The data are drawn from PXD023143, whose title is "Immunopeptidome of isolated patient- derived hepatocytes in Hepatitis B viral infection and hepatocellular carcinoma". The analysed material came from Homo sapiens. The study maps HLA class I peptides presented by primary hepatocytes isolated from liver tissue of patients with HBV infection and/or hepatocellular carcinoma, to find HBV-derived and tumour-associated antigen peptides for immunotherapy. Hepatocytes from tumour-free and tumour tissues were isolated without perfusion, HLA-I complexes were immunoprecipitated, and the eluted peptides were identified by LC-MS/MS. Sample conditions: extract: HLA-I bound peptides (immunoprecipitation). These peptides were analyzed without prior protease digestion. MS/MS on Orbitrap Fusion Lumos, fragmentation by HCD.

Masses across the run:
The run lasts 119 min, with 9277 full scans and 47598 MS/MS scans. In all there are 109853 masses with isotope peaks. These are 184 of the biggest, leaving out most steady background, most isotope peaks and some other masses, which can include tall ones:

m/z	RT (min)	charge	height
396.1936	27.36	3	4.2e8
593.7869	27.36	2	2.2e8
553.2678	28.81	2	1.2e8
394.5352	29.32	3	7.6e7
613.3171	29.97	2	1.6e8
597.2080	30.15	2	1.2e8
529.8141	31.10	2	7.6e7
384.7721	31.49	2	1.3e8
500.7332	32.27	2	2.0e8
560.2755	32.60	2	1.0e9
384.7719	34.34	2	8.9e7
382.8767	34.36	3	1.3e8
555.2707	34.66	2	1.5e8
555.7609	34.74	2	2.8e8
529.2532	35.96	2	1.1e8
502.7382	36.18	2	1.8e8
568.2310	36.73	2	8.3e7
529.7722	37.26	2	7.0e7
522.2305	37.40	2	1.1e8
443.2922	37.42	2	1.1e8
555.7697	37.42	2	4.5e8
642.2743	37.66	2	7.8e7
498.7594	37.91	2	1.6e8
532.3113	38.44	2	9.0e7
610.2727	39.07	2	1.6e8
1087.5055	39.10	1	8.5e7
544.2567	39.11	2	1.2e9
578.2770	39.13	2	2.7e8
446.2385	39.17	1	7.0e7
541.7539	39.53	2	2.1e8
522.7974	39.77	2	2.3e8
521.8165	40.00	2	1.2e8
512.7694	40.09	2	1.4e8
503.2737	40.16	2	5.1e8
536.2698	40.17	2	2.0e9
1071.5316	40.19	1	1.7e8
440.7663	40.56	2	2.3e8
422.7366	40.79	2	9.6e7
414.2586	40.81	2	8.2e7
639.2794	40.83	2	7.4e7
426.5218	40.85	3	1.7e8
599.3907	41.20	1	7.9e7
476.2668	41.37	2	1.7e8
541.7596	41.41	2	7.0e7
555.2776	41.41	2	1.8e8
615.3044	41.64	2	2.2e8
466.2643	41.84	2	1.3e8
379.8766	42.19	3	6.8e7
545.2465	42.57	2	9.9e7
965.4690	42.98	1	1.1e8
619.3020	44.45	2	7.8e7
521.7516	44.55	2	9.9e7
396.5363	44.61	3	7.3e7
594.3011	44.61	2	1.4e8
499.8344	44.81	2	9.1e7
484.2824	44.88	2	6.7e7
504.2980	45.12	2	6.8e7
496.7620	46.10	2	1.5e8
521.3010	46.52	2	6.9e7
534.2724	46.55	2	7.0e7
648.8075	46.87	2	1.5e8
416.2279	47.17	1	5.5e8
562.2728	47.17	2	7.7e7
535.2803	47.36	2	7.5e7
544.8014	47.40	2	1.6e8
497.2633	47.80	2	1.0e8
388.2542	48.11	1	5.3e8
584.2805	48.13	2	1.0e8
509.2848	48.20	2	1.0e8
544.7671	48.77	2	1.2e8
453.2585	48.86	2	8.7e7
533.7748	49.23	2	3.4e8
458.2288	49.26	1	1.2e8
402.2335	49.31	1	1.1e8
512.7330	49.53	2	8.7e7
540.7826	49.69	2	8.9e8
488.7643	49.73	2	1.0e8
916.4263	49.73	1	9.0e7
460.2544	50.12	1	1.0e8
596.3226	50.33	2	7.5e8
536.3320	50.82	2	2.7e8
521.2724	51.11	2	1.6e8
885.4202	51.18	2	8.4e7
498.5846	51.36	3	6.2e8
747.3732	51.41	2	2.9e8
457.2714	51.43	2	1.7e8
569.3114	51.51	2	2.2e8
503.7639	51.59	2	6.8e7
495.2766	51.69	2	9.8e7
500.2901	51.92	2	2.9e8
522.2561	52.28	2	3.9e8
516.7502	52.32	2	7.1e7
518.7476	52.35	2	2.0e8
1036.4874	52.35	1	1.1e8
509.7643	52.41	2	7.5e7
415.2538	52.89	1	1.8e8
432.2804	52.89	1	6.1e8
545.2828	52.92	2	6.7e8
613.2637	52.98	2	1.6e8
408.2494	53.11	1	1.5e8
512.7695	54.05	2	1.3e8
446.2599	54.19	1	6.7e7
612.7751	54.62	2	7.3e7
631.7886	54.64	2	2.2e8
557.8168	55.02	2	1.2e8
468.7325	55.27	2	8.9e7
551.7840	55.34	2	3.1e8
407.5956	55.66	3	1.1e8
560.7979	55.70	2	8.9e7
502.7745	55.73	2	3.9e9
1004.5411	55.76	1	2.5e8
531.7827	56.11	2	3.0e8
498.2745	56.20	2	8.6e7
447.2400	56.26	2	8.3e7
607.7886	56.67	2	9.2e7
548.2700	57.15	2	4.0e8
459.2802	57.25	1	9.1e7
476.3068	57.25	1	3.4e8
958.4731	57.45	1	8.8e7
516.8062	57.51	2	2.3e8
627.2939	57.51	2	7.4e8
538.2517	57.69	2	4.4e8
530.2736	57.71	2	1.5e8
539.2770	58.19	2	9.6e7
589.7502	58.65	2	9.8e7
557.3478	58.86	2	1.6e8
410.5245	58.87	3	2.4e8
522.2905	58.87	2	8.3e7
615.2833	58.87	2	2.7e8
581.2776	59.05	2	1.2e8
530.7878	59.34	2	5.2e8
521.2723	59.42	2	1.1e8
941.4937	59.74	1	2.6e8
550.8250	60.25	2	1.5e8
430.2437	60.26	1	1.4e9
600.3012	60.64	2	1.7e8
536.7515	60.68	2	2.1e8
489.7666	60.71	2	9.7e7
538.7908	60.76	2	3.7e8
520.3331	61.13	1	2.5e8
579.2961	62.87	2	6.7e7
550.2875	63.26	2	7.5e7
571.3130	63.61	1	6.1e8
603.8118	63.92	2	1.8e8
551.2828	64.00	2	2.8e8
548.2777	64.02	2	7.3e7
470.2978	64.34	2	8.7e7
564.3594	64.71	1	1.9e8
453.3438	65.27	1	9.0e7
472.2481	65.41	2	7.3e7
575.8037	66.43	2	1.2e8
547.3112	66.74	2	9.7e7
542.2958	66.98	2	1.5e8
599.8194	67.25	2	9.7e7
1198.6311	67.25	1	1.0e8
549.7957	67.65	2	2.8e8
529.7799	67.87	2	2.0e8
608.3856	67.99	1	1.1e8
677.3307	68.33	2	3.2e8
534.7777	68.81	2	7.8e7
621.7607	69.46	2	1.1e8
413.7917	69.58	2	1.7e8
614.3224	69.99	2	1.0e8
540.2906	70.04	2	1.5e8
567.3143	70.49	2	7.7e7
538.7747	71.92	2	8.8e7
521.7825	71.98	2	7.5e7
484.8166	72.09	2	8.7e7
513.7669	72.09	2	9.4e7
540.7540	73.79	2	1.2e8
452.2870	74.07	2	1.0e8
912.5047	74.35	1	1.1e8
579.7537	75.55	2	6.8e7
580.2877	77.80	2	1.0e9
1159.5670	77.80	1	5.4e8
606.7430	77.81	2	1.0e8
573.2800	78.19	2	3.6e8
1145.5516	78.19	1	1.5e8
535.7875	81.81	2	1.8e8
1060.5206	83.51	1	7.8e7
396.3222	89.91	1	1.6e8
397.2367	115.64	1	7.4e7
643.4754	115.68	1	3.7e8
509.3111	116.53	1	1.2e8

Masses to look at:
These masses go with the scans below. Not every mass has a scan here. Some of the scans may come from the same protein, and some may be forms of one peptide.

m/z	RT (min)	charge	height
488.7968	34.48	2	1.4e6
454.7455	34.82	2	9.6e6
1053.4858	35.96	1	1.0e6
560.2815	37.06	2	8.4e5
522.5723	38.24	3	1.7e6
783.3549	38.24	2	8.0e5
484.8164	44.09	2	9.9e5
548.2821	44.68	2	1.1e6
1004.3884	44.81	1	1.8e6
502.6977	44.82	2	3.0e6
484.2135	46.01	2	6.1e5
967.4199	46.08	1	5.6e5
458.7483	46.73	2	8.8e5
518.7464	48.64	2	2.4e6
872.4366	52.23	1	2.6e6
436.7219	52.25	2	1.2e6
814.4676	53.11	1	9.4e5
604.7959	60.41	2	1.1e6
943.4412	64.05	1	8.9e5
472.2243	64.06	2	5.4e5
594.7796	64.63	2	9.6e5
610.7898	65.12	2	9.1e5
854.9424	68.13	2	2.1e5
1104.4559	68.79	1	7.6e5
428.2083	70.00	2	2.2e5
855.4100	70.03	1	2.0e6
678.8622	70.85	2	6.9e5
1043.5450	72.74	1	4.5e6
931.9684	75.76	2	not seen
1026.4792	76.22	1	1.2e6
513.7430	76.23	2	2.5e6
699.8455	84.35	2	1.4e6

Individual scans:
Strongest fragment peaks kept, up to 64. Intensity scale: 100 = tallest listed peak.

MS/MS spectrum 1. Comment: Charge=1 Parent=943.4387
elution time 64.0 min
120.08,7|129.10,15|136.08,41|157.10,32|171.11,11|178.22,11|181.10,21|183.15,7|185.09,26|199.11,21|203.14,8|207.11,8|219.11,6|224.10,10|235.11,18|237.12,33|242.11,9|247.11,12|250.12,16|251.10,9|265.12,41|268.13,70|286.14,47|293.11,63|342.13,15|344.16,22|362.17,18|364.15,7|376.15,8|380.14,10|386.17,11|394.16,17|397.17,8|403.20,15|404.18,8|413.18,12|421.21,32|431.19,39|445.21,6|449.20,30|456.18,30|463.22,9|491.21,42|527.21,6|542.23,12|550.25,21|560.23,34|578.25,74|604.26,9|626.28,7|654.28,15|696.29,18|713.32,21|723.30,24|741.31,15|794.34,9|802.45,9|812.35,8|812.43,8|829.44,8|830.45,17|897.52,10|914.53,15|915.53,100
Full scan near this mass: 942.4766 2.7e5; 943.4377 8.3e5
Candidate: SPTYEYAL
Confidence: 95%
From: Legumain (LGMN, Q99538)
Peaks accounted for: 136.08 (Y immonium), 157.10 (a2), 185.09 (b2), 203.14 (y2), 286.14 (b3), 344.16 (PTY-H2O internal), 362.17 (PTY internal), 364.15 (EYA internal), 376.15 (TYE-H2O internal), 394.16 (TYE internal), 421.21 (a4), 431.19 (b4-H2O), 449.20 (b4), 456.18 (YEY internal), 491.21 (PTYE internal), 527.21 (YEYA internal), 550.25 (a5), 560.23 (b5-H2O), 578.25 (b5), 654.28 (PTYEY internal), 713.32 (a6), 723.30 (b6-H2O), 741.31 (b6), 794.34 (b7-H2O), 812.35 (b7)

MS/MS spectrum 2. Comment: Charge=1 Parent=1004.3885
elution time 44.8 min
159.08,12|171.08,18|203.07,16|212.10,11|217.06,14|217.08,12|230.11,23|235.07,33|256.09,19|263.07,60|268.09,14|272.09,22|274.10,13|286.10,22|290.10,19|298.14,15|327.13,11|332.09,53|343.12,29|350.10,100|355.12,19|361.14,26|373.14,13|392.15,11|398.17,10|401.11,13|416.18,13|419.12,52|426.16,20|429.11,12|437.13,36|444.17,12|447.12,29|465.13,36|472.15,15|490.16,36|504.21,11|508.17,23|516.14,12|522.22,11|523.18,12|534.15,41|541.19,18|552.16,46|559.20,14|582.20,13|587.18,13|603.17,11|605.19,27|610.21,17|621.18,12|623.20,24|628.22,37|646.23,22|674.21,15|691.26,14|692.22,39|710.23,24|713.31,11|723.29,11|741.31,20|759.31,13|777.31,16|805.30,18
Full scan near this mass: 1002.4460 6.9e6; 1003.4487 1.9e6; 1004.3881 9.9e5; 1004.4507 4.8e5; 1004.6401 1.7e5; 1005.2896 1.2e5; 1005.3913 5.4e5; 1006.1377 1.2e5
Candidate: ASDSM(ox)DSLY
Confidence: 99%
From: SAM domain-containing protein SAMSN-1 (SAMSN1, Q9NSI8)
Peaks accounted for: 159.08 (b2), 274.10 (b3), 343.12 (b4-H2O), 361.14 (b4), 444.17 (b5-CH4SO), 490.16 (b5-H2O), 508.17 (b5), 559.20 (b6-CH4SO), 605.19 (b6-H2O), 623.20 (b6), 646.23 (b7-CH4SO), 692.22 (b7-H2O), 710.23 (b7), 805.30 (b8-H2O)

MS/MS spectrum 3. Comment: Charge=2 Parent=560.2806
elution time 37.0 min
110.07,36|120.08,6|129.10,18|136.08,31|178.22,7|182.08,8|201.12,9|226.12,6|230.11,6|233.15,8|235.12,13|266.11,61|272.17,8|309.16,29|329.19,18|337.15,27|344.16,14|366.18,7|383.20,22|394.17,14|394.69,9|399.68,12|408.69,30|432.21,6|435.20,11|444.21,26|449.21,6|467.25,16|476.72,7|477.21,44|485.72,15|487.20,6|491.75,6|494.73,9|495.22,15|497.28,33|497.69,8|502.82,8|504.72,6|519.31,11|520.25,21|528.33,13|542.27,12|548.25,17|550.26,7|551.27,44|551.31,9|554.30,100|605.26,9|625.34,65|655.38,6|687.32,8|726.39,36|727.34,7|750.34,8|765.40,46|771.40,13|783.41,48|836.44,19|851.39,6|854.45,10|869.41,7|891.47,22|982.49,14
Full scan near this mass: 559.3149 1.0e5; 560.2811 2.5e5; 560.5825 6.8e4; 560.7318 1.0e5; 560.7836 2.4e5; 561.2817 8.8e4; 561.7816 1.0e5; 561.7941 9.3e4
Candidate: not identified

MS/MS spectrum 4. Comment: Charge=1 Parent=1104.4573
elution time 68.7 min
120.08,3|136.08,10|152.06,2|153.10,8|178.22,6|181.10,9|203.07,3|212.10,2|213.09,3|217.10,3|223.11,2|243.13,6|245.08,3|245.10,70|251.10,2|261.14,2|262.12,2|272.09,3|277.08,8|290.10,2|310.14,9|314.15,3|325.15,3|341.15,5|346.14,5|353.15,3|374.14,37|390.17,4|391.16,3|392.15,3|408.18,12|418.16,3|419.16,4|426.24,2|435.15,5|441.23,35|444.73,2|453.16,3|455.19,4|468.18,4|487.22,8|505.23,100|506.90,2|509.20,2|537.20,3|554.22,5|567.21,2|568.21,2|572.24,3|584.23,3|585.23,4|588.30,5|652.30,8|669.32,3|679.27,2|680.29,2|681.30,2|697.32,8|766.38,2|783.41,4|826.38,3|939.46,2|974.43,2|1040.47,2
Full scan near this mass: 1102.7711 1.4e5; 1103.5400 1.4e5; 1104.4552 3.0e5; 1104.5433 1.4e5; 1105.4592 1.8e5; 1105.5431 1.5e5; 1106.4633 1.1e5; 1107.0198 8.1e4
Candidate: YSDSFPM(ox)EL
Confidence: 99%
From: Signal transducer and activator of transcription 3 (STAT3, P40763)
Peaks accounted for: 120.08 (F immonium), 136.08 (Y immonium), 223.11 (a2), 243.13 (y2-H2O), 251.10 (b2), 261.14 (y2), 272.09 (SDS-H2O internal), 290.10 (SDS internal), 374.14 (PM(ox)E internal), 390.17 (y3-H2O), 408.18 (y3), 435.15 (b4-H2O), 441.23 (y4-CH4SO), 453.16 (b4), 487.22 (y4-H2O), 505.23 (y4), 588.30 (y5-CH4SO), 652.30 (y5), 679.27 (b6-H2O)

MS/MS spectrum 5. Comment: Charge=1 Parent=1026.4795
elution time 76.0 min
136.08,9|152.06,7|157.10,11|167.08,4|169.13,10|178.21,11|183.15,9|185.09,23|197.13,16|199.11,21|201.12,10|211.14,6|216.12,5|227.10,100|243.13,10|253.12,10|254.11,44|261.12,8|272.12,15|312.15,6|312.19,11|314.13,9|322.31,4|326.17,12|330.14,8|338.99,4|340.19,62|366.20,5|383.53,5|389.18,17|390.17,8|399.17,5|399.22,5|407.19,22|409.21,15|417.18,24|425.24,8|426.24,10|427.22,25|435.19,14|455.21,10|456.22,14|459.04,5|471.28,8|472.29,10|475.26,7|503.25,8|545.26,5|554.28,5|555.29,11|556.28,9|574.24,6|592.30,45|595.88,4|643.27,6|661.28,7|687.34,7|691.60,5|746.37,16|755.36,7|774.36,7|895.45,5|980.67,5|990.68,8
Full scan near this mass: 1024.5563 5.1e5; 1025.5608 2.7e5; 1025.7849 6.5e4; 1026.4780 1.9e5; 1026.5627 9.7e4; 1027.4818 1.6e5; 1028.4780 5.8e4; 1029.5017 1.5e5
Candidate: SPSYPEISF
Confidence: 99%
From: COMM domain-containing protein 3 (COMMD3, Q9UBI1)
Peaks accounted for: 136.08 (Y immonium), 157.10 (a2), 185.09 (b2), 253.12 (y2), 272.12 (b3), 340.19 (PEI internal), 366.20 (y3), 390.17 (YPE internal), 407.19 (a4), 417.18 (b4-H2O), 427.22 (PEIS internal), 435.19 (b4), 503.25 (YPEI internal), 592.30 (y5), 643.27 (b6-H2O), 661.28 (b6), 746.37 (a7), 755.36 (y6), 774.36 (b7)

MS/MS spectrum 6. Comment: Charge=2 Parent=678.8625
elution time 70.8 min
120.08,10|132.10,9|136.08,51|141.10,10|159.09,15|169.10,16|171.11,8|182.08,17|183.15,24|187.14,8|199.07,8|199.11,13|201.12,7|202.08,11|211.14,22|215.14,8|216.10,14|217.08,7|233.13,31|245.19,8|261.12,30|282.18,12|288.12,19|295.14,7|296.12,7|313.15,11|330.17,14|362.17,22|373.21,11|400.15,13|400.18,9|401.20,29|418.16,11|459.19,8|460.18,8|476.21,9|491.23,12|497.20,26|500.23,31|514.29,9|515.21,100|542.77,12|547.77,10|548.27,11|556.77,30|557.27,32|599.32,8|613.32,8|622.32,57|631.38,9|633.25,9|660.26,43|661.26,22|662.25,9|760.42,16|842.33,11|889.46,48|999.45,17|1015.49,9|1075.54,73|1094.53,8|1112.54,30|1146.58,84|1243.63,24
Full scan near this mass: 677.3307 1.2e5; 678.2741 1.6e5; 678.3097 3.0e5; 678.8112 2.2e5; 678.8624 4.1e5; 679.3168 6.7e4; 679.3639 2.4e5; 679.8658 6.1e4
Candidate: LPAWEERETIL
Confidence: 99%
From: Putative ATP-dependent RNA helicase DHX57 (DHX57, Q6P158)
Peaks accounted for: 132.10 (y1), 159.09 (W immonium), 183.15 (a2), 211.14 (b2), 245.19 (y2), 282.18 (b3), 547.77 (b9-H2O 2+), 548.27 (b9-H2O 2+ iso1), 556.77 (b9 2+), 557.27 (b9 2+ iso1), 613.32 (b10 2+), 622.32 (y10 2+), 631.38 (y5), 760.42 (y6), 889.46 (y7), 1075.54 (y8), 1094.53 (b9-H2O), 1112.54 (b9), 1146.58 (y9), 1243.63 (y10)

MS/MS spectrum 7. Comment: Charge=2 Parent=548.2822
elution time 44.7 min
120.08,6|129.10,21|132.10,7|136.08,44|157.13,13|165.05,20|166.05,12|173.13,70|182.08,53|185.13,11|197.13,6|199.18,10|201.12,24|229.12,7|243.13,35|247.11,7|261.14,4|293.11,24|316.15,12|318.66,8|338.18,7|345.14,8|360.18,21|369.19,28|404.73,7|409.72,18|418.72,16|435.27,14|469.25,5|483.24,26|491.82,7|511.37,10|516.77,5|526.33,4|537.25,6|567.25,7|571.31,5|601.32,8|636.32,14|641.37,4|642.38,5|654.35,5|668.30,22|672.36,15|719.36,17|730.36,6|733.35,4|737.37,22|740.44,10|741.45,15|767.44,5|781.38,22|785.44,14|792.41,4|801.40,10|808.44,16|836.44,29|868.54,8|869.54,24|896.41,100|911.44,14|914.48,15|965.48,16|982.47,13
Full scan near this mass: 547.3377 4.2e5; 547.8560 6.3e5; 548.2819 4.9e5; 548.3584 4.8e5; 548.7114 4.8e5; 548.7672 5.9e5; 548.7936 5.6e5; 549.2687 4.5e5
Candidate: IAEKETLEY
Confidence: 99%
From: Dynein axonemal heavy chain 14 (DNAH14, Q0VDD8)
Peaks accounted for: 136.08 (Y immonium), 157.13 (a2), 182.08 (y1), 185.13 (b2), 293.11 (y2-H2O), 571.31 (b5), 654.35 (b6-H2O), 672.36 (b6), 785.44 (b7), 911.44 (y7), 914.48 (b8), 982.47 (y8)

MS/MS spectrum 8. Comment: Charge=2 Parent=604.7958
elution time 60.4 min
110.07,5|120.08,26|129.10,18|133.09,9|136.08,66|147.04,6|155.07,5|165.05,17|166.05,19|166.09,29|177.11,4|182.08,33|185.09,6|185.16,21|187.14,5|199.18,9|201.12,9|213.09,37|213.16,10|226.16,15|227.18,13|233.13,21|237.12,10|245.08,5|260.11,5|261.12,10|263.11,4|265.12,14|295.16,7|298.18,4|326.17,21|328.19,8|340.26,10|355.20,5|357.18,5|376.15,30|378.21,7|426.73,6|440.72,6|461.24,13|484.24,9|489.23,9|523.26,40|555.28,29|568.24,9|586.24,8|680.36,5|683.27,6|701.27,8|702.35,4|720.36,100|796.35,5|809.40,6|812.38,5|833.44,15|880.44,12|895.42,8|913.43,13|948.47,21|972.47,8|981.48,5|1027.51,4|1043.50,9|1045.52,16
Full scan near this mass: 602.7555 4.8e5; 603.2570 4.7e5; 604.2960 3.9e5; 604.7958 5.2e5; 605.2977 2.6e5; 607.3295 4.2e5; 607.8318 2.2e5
Candidate: YPDIPKEEAF
Confidence: 99%
From: Signal transducer and activator of transcription 3 (STAT3, P40763)
Peaks accounted for: 120.08 (F immonium), 136.08 (Y immonium), 166.09 (y1), 185.09 (PD-CO internal), 213.09 (PD internal), 226.16 (PK internal), 233.13 (a2), 237.12 (y2), 261.12 (b2), 326.17 (PDI internal), 355.20 (PKE internal), 376.15 (b3), 461.24 (a4), 484.24 (PKEE internal), 489.23 (b4), 523.26 (y9 2+), 555.28 (PKEEA internal), 680.36 (PDIPKE internal), 702.35 (y6-H2O), 720.36 (y6), 833.44 (y7), 948.47 (y8), 972.47 (b8), 1027.51 (y9-H2O), 1043.50 (b9), 1045.52 (y9)

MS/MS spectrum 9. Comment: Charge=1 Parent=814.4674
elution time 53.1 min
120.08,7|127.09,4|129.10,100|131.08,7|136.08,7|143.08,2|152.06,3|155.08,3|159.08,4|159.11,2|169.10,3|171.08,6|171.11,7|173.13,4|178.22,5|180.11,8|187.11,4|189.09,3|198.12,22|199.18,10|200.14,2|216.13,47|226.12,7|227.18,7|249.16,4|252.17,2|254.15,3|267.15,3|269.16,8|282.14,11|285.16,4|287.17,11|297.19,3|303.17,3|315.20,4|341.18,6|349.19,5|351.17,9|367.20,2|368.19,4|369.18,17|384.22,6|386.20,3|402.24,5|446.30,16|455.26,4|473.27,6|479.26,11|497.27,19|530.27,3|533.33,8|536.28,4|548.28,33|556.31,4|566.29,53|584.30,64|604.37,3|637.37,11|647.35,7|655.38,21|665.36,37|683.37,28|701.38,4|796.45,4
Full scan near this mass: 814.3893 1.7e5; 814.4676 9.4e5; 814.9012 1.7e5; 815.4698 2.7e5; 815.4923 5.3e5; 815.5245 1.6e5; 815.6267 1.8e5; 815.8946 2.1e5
Candidate: (pyro)-QVASKSVL
Confidence: 99%
From: cGMP-dependent 3',5'-cyclic phosphodiesterase (PDE2A, O00408)
Peaks accounted for: 254.15 (a3), 269.16 (ASK-H2O internal), 282.14 (b3), 285.16 (SKS-H2O internal), 287.17 (ASK internal), 297.19 (KSV-H2O internal), 303.17 (SKS internal), 315.20 (KSV internal), 341.18 (a4), 351.17 (b4-H2O), 369.18 (b4), 402.24 (SKSV internal), 446.30 (y4), 479.26 (b5-H2O), 497.27 (b5), 533.33 (y5), 556.31 (a6), 566.29 (b6-H2O), 584.30 (b6), 604.37 (y6), 655.38 (a7), 665.36 (b7-H2O), 683.37 (b7), 796.45 (p-H2O)

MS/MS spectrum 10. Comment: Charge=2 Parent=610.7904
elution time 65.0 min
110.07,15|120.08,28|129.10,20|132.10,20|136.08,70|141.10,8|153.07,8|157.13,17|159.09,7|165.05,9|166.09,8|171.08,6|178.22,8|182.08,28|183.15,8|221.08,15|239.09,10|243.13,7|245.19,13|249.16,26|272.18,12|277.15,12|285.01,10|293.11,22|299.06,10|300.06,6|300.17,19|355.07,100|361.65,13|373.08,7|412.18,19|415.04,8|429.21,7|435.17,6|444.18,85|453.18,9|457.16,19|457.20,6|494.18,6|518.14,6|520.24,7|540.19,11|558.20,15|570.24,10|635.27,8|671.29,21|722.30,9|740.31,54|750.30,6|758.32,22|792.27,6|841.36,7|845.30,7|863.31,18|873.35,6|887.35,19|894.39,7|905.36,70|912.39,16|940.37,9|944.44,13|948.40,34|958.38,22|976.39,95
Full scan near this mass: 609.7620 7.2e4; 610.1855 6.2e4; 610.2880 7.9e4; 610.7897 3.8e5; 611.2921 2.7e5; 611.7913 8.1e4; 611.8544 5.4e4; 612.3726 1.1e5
Candidate: LPEDDTSM(ox)AIL
Confidence: 98%
From: cGMP-dependent 3',5'-cyclic phosphodiesterase (PDE2A, O00408)
Peaks accounted for: 132.10 (y1), 183.15 (a2), 245.19 (y2), 457.16 (PEDD internal), 558.20 (PEDDT internal), 570.24 (b5), 671.29 (b6), 740.31 (b7-H2O), 758.32 (b7), 841.36 (b8-CH4SO), 887.35 (b8-H2O), 905.36 (b8), 912.39 (b9-CH4SO), 948.40 (a9), 958.38 (b9-H2O), 976.39 (b9)

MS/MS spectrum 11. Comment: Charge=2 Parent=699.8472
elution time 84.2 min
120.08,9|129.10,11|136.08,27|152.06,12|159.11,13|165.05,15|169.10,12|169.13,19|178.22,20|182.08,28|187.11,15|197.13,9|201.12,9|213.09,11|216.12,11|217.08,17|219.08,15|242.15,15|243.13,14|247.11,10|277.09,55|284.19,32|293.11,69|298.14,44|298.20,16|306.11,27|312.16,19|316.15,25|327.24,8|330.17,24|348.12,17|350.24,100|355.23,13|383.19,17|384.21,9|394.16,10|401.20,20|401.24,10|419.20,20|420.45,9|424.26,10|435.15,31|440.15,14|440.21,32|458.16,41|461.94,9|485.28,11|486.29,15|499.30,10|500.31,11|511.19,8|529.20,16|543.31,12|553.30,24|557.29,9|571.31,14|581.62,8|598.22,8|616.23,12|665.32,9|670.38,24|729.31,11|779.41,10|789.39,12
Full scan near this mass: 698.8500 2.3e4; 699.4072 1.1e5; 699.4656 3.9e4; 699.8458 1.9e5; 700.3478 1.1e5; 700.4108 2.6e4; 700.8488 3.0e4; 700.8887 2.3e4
Candidate: VSELAGLLSAM(ox)EY
Confidence: 99%
From: Signal transducer and activator of transcription 3 (STAT3, P40763)
Peaks accounted for: 136.08 (Y immonium), 159.11 (a2), 169.10 (b2-H2O), 182.08 (y1), 187.11 (b2), 242.15 (LAG internal), 293.11 (y2-H2O), 298.14 (b3-H2O), 306.11 (SAM(ox) internal), 312.16 (SEL-H2O internal), 316.15 (b3), 330.17 (SEL internal), 348.12 (AM(ox)E internal), 355.23 (LAGL internal), 394.16 (y3-CH4SO), 401.20 (SELA internal), 419.20 (LSAM(ox) internal), 435.15 (SAM(ox)E internal), 440.15 (y3-H2O), 458.16 (y3), 529.20 (y4), 557.29 (b6), 598.22 (y5-H2O), 616.23 (y5), 665.32 (y6-CH4SO), 670.38 (b7), 729.31 (y6)

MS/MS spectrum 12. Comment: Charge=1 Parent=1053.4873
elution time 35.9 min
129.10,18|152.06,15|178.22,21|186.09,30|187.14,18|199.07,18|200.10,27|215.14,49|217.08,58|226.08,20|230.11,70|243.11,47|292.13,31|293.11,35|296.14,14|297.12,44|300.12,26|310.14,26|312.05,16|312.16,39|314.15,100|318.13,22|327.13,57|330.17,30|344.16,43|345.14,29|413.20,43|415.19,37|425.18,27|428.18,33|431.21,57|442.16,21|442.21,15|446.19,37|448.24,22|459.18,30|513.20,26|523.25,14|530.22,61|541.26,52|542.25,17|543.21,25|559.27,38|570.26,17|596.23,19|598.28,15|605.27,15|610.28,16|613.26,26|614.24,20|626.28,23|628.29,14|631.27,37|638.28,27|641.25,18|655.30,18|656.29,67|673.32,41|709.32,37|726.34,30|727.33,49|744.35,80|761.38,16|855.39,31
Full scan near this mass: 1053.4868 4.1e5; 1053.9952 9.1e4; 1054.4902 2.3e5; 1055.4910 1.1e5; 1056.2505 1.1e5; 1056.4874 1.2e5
Candidate: LTDTQNAQY
Confidence: 99%
From: Exophilin-5 (EXPH5, Q8NEV8)
Peaks accounted for: 187.14 (a2), 215.14 (b2), 292.13 (y2-H2O), 300.12 (TDT-H2O internal), 310.14 (y2), 314.15 (QNA internal), 318.13 (TDT internal), 327.13 (DTQ-H2O internal), 330.17 (b3), 344.16 (TQN internal), 345.14 (DTQ internal), 413.20 (b4-H2O), 415.19 (TQNA internal), 431.21 (b4), 442.21 (QNAQ internal), 446.19 (TDTQ internal), 459.18 (DTQN internal), 541.26 (b5-H2O), 542.25 (b5-NH3), 559.27 (b5), 655.30 (b6-H2O), 656.29 (b6-NH3), 673.32 (b6), 726.34 (b7-H2O), 727.33 (b7-NH3), 744.35 (b7), 855.39 (b8-NH3)

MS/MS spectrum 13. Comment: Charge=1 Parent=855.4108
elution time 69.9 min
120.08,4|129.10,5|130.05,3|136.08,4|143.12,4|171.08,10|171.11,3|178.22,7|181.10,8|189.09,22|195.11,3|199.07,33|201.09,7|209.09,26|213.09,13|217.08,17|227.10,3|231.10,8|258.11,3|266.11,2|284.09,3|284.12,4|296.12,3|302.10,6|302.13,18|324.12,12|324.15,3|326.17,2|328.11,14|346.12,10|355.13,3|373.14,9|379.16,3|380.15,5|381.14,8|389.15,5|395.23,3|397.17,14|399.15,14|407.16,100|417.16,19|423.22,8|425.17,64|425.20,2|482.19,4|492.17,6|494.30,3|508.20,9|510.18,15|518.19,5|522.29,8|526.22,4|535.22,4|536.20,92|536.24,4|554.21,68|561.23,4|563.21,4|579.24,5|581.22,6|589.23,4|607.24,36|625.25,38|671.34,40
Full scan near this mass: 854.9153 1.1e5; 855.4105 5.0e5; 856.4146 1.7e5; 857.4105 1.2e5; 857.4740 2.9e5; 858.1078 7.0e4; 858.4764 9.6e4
Candidate: (pyro)-QPDTEAVL
Confidence: 99%
From: Methylosome subunit pICln (CLNS1A, P54105)
Peaks accounted for: 143.12 (AV-CO internal), 171.11 (AV internal), 181.10 (a2), 189.09 (DT-CO internal), 199.07 (DT-H2O internal), 201.09 (EA internal), 209.09 (b2), 213.09 (PD internal), 217.08 (DT internal), 231.10 (TE internal), 284.12 (TEA-H2O internal), 296.12 (a3), 302.13 (TEA internal), 324.12 (b3), 328.11 (DTE-H2O internal), 346.12 (DTE internal), 397.17 (a4), 407.16 (b4-H2O), 417.16 (DTEA internal), 425.17 (b4), 526.22 (a5), 536.20 (b5-H2O), 554.21 (b5), 607.24 (b6-H2O), 625.25 (b6)

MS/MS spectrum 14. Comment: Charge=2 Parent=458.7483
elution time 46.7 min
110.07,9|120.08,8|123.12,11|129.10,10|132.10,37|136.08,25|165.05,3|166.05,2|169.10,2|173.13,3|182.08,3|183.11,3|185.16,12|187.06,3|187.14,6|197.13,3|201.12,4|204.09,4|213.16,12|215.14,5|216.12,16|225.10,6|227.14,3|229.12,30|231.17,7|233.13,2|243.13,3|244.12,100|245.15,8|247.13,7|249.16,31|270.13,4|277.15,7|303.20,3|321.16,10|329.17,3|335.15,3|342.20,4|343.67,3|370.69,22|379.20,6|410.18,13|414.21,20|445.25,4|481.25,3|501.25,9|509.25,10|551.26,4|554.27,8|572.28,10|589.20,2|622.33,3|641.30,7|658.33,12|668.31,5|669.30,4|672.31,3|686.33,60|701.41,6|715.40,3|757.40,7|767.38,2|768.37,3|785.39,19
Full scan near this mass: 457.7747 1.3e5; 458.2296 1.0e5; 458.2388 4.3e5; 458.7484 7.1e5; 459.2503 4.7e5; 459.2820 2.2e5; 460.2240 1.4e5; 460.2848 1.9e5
Candidate: YIHSANVL
Confidence: 99%
From: Mitogen-activated protein kinase 1 (MAPK1, P28482) (or a close relative)
Peaks accounted for: 110.07 (H immonium), 132.10 (y1), 136.08 (Y immonium), 213.16 (y2-H2O), 225.10 (HS internal), 231.17 (y2), 249.16 (a2), 277.15 (b2), 335.15 (b6-NH3 2+), 343.67 (b6 2+), 410.18 (HSAN internal), 414.21 (b3), 501.25 (b4), 554.27 (b5-H2O), 572.28 (b5), 622.33 (y6-H2O), 658.33 (a6), 668.31 (b6-H2O), 669.30 (b6-NH3), 686.33 (b6), 757.40 (a7), 767.38 (b7-H2O), 768.37 (b7-NH3), 785.39 (b7)

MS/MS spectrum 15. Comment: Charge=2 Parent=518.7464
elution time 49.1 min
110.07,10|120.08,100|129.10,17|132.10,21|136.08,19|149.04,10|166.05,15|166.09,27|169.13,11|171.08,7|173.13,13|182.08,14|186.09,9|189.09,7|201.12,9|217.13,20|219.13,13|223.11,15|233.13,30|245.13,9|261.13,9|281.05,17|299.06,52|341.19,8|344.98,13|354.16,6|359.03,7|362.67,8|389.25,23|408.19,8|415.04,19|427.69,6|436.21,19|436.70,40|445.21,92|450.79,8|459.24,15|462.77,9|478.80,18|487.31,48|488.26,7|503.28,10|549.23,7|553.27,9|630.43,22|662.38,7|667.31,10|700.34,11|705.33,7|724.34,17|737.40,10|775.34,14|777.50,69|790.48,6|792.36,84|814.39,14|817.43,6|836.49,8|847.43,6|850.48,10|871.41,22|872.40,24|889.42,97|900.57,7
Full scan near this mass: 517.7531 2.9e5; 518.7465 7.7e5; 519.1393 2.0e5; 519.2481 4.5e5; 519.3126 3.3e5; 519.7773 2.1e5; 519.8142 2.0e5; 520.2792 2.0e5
Candidate: FPSRPDNGF
Confidence: 99%
From: Beta-2-glycoprotein 1 (APOH, P02749)
Peaks accounted for: 120.08 (F immonium), 166.09 (y1), 217.13 (a2), 223.11 (y2), 245.13 (b2), 341.19 (PSR internal), 427.69 (b8-NH3 2+), 436.21 (b8 2+), 436.70 (y8-NH3 2+), 445.21 (y8 2+), 488.26 (b4), 549.23 (y5), 553.27 (PSRPD internal), 667.31 (PSRPDN internal), 700.34 (b6), 705.33 (y6), 775.34 (y7-NH3), 792.36 (y7), 814.39 (b7), 871.41 (b8), 872.40 (y8-NH3), 889.42 (y8)

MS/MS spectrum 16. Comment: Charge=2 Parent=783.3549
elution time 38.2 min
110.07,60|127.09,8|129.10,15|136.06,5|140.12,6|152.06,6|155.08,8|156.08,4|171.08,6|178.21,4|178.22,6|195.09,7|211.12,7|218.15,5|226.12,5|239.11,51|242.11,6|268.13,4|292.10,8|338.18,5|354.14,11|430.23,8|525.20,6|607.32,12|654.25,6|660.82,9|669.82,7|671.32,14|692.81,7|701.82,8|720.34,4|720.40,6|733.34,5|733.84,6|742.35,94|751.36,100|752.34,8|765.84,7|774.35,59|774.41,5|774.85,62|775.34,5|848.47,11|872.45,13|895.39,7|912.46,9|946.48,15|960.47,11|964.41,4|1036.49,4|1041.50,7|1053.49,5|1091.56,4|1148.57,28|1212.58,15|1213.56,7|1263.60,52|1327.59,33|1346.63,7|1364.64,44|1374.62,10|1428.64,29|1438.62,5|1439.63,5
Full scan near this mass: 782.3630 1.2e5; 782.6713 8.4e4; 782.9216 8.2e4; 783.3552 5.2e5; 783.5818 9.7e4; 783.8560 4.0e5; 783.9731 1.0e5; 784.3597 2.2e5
Candidate: HTDGNEQLSVM(ox)RY
Confidence: 99%
From: Echinoderm microtubule-associated protein-like 1 (EML1, O00423) (or a close relative)
Peaks accounted for: 110.07 (H immonium), 211.12 (a2), 239.11 (b2), 338.18 (y2), 354.14 (b3), 525.20 (b5), 607.32 (y5-CH4SO), 654.25 (b6), 671.32 (y5), 692.81 (b12 2+), 720.40 (y6-CH4SO), 751.36 (p-CH4SO 2+), 774.35 (p-H2O 2+), 774.85 (p-NH3 2+), 848.47 (y7-CH4SO), 895.39 (b8), 912.46 (y7), 964.41 (b9-H2O), 1041.50 (y8), 1148.57 (y10-CH4SO), 1212.58 (y10), 1263.60 (y11-CH4SO), 1327.59 (y11), 1364.64 (y12-CH4SO), 1428.64 (y12)

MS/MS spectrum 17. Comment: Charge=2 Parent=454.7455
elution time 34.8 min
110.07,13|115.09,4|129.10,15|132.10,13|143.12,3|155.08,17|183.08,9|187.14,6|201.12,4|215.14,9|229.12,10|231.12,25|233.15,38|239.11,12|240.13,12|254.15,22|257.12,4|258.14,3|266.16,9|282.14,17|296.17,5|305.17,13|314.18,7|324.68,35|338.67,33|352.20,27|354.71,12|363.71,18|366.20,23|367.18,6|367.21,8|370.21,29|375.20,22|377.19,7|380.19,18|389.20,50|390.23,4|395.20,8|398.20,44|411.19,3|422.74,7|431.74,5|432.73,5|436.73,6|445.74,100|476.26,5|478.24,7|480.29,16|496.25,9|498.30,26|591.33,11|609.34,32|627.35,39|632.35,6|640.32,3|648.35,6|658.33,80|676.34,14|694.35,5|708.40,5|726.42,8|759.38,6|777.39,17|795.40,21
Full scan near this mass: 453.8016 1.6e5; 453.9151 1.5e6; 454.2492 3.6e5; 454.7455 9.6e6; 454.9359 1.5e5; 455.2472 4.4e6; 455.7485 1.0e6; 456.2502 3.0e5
Candidate: (pyro)-QAVEKHTL
Confidence: 99%
From: cGMP-dependent 3',5'-cyclic phosphodiesterase (PDE2A, O00408)
Peaks accounted for: 110.07 (H immonium), 132.10 (y1), 155.08 (a2), 183.08 (b2), 201.12 (VE-CO internal), 215.14 (y2-H2O), 229.12 (VE internal), 233.15 (y2), 239.11 (HT internal), 240.13 (EK-H2O internal), 254.15 (a3), 258.14 (EK internal), 266.16 (KH internal), 282.14 (b3), 305.17 (y5-H2O 2+), 314.18 (y5 2+), 338.67 (b6 2+), 352.20 (y3-H2O), 354.71 (y6-H2O 2+), 363.71 (y6 2+), 367.21 (KHT internal), 370.21 (y3), 377.19 (EKH-H2O internal), 380.19 (b7-H2O 2+), 389.20 (b7 2+), 390.23 (y7-H2O 2+), 395.20 (EKH internal), 411.19 (b4), 445.74 (p-H2O 2+), 480.29 (y4-H2O), 496.25 (EKHT internal), 498.30 (y4), 609.34 (y5-H2O), 627.35 (y5), 648.35 (a6), 658.33 (b6-H2O), 676.34 (b6), 708.40 (y6-H2O), 726.42 (y6), 759.38 (b7-H2O), 777.39 (b7)

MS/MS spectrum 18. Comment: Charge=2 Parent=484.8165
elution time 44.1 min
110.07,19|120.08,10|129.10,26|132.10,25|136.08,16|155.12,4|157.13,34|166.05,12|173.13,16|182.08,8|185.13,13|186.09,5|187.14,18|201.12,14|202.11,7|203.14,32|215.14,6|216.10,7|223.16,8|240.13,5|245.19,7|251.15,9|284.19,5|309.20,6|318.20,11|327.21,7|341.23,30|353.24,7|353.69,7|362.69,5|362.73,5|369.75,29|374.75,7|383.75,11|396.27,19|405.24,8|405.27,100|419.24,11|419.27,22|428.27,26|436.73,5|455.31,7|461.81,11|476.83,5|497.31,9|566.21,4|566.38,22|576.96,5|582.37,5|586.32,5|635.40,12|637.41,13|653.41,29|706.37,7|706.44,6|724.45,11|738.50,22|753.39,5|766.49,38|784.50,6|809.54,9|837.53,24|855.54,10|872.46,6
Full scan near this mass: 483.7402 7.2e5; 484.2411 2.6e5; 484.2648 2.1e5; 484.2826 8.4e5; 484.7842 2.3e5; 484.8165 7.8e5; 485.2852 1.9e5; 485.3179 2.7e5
Candidate: LAGGRVVLAL
Confidence: 75%
Not ruled out: LARALQLAL (5%); anything else (20%)
Peaks accounted for under the best match: 132.10 (y1), 157.13 (a2), 185.13 (b2), 186.09 (AGG internal), 203.14 (y2), 318.20 (b7-H2O 2+), 327.21 (b7 2+), 374.75 (b8-H2O 2+), 383.75 (b8 2+), 419.27 (b9 2+), 428.27 (y9 2+), 635.40 (b7-H2O), 653.41 (b7), 738.50 (a8), 766.49 (b8), 784.50 (y8), 809.54 (a9), 837.53 (b9), 855.54 (y9)

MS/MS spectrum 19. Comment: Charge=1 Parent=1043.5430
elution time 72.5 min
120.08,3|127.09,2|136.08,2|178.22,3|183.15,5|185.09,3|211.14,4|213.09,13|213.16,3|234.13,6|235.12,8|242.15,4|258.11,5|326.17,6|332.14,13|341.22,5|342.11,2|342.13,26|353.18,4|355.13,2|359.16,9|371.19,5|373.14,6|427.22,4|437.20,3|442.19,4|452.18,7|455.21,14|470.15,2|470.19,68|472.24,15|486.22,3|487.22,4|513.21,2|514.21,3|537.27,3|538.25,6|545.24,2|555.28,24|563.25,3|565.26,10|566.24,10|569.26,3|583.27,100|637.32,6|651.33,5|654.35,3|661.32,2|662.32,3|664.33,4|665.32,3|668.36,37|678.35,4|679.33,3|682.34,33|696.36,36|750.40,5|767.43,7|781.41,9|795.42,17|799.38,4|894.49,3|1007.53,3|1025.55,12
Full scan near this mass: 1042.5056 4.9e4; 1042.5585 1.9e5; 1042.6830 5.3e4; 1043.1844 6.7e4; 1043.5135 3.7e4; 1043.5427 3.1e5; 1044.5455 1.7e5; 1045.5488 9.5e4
Candidate: IPDEQIVVM
Confidence: 98%
From: Legumain (LGMN, Q99538)
Peaks accounted for: 183.15 (a2), 211.14 (b2), 326.17 (b3), 341.22 (QIV internal), 342.13 (PDE internal), 353.18 (EQI-H2O internal), 355.13 (DEQ-H2O internal), 371.19 (EQI internal), 373.14 (DEQ internal), 427.22 (a4), 437.20 (b4-H2O), 455.21 (b4), 470.19 (PDEQ internal), 486.22 (DEQI internal), 555.28 (a5), 565.26 (b5-H2O), 566.24 (b5-NH3), 583.27 (b5), 668.36 (a6), 678.35 (b6-H2O), 679.33 (b6-NH3), 682.34 (PDEQIV internal), 696.36 (b6), 767.43 (a7), 795.42 (b7), 894.49 (b8)

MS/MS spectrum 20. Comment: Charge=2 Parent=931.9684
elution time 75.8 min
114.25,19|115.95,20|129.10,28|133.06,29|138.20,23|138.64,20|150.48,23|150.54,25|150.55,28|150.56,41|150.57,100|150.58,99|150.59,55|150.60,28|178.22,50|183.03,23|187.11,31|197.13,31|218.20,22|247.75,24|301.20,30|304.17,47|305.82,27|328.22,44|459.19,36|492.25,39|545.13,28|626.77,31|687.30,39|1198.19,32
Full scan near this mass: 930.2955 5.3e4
Candidate: unknown

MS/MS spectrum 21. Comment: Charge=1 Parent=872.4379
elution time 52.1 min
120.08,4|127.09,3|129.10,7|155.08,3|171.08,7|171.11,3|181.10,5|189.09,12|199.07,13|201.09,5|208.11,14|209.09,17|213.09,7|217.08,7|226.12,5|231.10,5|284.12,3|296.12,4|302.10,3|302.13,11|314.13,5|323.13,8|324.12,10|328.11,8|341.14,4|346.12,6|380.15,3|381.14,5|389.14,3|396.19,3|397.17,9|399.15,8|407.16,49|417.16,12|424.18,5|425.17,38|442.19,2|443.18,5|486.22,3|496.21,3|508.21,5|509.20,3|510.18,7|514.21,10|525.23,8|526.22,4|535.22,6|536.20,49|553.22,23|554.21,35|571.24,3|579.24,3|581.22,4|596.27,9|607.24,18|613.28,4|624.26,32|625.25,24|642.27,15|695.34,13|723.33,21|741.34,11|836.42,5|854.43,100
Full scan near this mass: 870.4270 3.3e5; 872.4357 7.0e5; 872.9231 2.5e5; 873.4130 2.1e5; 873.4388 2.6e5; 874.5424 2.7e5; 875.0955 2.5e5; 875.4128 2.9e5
Relative to scan 13, the neutral mass is about 17.03 Da heavier. Moved by the same mass: that scan's b2 to 226.12, b3 to 341.14, b4 to 442.19, b5 to 571.24, b6 to 642.27.
Candidate: QPDTEAVL
Confidence: 99%
From: Methylosome subunit pICln (CLNS1A, P54105)
Peaks accounted for: 171.11 (AV internal), 189.09 (DT-CO internal), 199.07 (DT-H2O internal), 201.09 (EA internal), 213.09 (PD internal), 217.08 (DT internal), 226.12 (b2), 231.10 (TE internal), 284.12 (TEA-H2O internal), 296.12 (PDT-H2O internal), 302.13 (TEA internal), 314.13 (PDT internal), 328.11 (DTE-H2O internal), 341.14 (b3), 346.12 (DTE internal), 417.16 (DTEA internal), 424.18 (b4-H2O), 425.17 (b4-NH3), 442.19 (b4), 443.18 (PDTE internal), 514.21 (PDTEA internal), 553.22 (b5-H2O), 554.21 (b5-NH3), 571.24 (b5), 613.28 (PDTEAV internal), 624.26 (b6-H2O), 625.25 (b6-NH3), 642.27 (b6), 723.33 (b7-H2O), 741.34 (b7), 854.43 (p-H2O)

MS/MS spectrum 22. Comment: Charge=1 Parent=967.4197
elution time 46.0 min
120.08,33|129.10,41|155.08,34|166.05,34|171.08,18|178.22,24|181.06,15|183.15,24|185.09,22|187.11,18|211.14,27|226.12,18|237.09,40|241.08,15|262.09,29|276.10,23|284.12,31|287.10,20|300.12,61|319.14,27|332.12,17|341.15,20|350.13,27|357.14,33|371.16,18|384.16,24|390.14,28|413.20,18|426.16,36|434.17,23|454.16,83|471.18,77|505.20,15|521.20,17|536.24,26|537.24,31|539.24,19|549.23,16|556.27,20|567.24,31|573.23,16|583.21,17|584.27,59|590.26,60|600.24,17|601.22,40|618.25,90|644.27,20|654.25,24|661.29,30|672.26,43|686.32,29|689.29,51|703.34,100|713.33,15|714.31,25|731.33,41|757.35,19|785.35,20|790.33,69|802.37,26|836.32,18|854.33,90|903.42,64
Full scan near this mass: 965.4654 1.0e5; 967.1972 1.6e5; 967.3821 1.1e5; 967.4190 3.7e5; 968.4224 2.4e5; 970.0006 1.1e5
Candidate: IPSDGNFAM(ox)
Confidence: 99%
From: Aromatic-L-amino-acid decarboxylase (DDC, P20711)
Peaks accounted for: 120.08 (F immonium), 166.05 (y1), 183.15 (a2), 211.14 (b2), 237.09 (y2), 287.10 (DGN internal), 300.12 (PSD internal), 319.14 (GNF internal), 357.14 (PSDG internal), 384.16 (y3), 413.20 (b4), 434.17 (DGNF internal), 471.18 (PSDGN internal), 556.27 (a6), 567.24 (b6-NH3), 584.27 (b6), 618.25 (PSDGNF internal), 703.34 (a7), 713.33 (b7-H2O), 714.31 (b7-NH3), 731.33 (b7), 785.35 (b8-NH3), 790.33 (y8-CH4SO), 802.37 (b8), 836.32 (y8-H2O), 854.33 (y8), 903.42 (p-CH4SO)

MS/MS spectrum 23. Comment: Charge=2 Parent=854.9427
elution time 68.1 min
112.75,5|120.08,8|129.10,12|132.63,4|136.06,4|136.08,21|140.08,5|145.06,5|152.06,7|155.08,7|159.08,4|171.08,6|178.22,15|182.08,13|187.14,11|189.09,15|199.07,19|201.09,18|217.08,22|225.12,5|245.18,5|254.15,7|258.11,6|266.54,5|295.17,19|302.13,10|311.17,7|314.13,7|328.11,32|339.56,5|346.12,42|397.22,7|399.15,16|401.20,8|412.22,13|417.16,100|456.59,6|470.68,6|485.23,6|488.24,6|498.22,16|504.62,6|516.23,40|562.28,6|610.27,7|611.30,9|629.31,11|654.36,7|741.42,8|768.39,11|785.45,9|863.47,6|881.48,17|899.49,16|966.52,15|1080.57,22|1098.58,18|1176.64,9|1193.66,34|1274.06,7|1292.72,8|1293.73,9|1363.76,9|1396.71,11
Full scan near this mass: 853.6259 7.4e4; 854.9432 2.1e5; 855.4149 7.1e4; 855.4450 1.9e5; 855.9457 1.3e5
Candidate: DTEAVLNGKGLGTGTLY
Confidence: 99%
From: Methylosome subunit pICln (CLNS1A, P54105)
Peaks accounted for: 136.08 (Y immonium), 159.08 (GT internal), 182.08 (y1), 189.09 (a2), 199.07 (b2-H2O), 201.09 (EA internal), 217.08 (b2), 295.17 (y2), 302.13 (TEA internal), 328.11 (b3-H2O), 346.12 (b3), 399.15 (b4-H2O), 401.20 (TEAV internal), 417.16 (b4), 488.24 (a5), 498.22 (b5-H2O), 516.23 (b5), 611.30 (y6), 629.31 (b6), 966.52 (y10), 1080.57 (y11), 1098.58 (b11), 1193.66 (y12), 1292.72 (y13), 1293.73 (y13 iso1), 1363.76 (y14), 1396.71 (b15-H2O)

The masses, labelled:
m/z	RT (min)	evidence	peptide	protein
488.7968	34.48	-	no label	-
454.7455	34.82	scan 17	(pyro)-QAVEKHTL	PDE2A
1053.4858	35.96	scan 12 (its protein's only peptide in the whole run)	LTDTQNAQY	EXPH5 (rests on one peptide)
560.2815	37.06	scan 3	no label	-
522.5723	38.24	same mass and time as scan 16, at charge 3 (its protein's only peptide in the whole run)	HTDGNEQLSVM(ox)RY	EML1 (or a close relative) (rests on one peptide)
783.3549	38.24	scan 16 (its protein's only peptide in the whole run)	HTDGNEQLSVM(ox)RY	EML1 (or a close relative) (rests on one peptide)
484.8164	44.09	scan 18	LAGGRVVLAL (uncertain)	-
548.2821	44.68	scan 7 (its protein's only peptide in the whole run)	IAEKETLEY	DNAH14 (rests on one peptide)
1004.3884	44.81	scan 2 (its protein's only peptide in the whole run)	ASDSM(ox)DSLY	SAMSN1 (rests on one peptide)
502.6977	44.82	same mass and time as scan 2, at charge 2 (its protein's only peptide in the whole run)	ASDSM(ox)DSLY	SAMSN1 (rests on one peptide)
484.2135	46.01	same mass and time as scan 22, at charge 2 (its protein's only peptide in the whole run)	IPSDGNFAM(ox)	DDC (rests on one peptide)
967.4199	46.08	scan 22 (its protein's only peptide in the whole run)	IPSDGNFAM(ox)	DDC (rests on one peptide)
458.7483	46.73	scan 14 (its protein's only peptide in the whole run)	YIHSANVL	MAPK1 (or a close relative) (rests on one peptide)
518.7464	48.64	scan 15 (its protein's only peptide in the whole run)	FPSRPDNGF	APOH (rests on one peptide)
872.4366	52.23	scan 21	QPDTEAVL	CLNS1A
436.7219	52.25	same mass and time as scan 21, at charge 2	QPDTEAVL	CLNS1A
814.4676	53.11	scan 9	(pyro)-QVASKSVL	PDE2A
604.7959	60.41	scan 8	YPDIPKEEAF	STAT3
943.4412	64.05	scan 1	SPTYEYAL	LGMN
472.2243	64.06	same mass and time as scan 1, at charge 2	SPTYEYAL	LGMN
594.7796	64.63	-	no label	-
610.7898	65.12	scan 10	LPEDDTSM(ox)AIL	PDE2A
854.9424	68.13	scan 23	DTEAVLNGKGLGTGTLY	CLNS1A
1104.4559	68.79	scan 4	YSDSFPM(ox)EL	STAT3
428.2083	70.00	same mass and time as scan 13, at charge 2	(pyro)-QPDTEAVL	CLNS1A
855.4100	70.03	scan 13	(pyro)-QPDTEAVL	CLNS1A
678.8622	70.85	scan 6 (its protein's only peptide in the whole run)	LPAWEERETIL	DHX57 (rests on one peptide)
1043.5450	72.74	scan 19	IPDEQIVVM	LGMN
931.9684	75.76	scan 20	no label	-
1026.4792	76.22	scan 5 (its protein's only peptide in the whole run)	SPSYPEISF	COMMD3 (rests on one peptide)
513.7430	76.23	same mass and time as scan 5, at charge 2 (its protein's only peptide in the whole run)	SPSYPEISF	COMMD3 (rests on one peptide)
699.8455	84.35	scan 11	VSELAGLLSAM(ox)EY	STAT3

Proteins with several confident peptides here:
- Scans 1 and 19: 2 peptides of Legumain (LGMN, Q99538). These scans cover residues 61-69 and 395-402 of its 433 residues.
- Scans 4, 8 and 11: 3 peptides of Signal transducer and activator of transcription 3 (STAT3, P40763). These scans cover residues 22-30, 218-230 and 674-683 of its 770 residues.
- Scans 9, 10 and 17: 3 peptides of cGMP-dependent 3',5'-cyclic phosphodiesterase (PDE2A, O00408). These scans cover residues 178-185, 610-620 and 708-715 of its 941 residues.
- Scans 13, 21 and 23: 2 peptides of Methylosome subunit pICln (CLNS1A, P54105). These scans cover residues 20-38 of its 237 residues.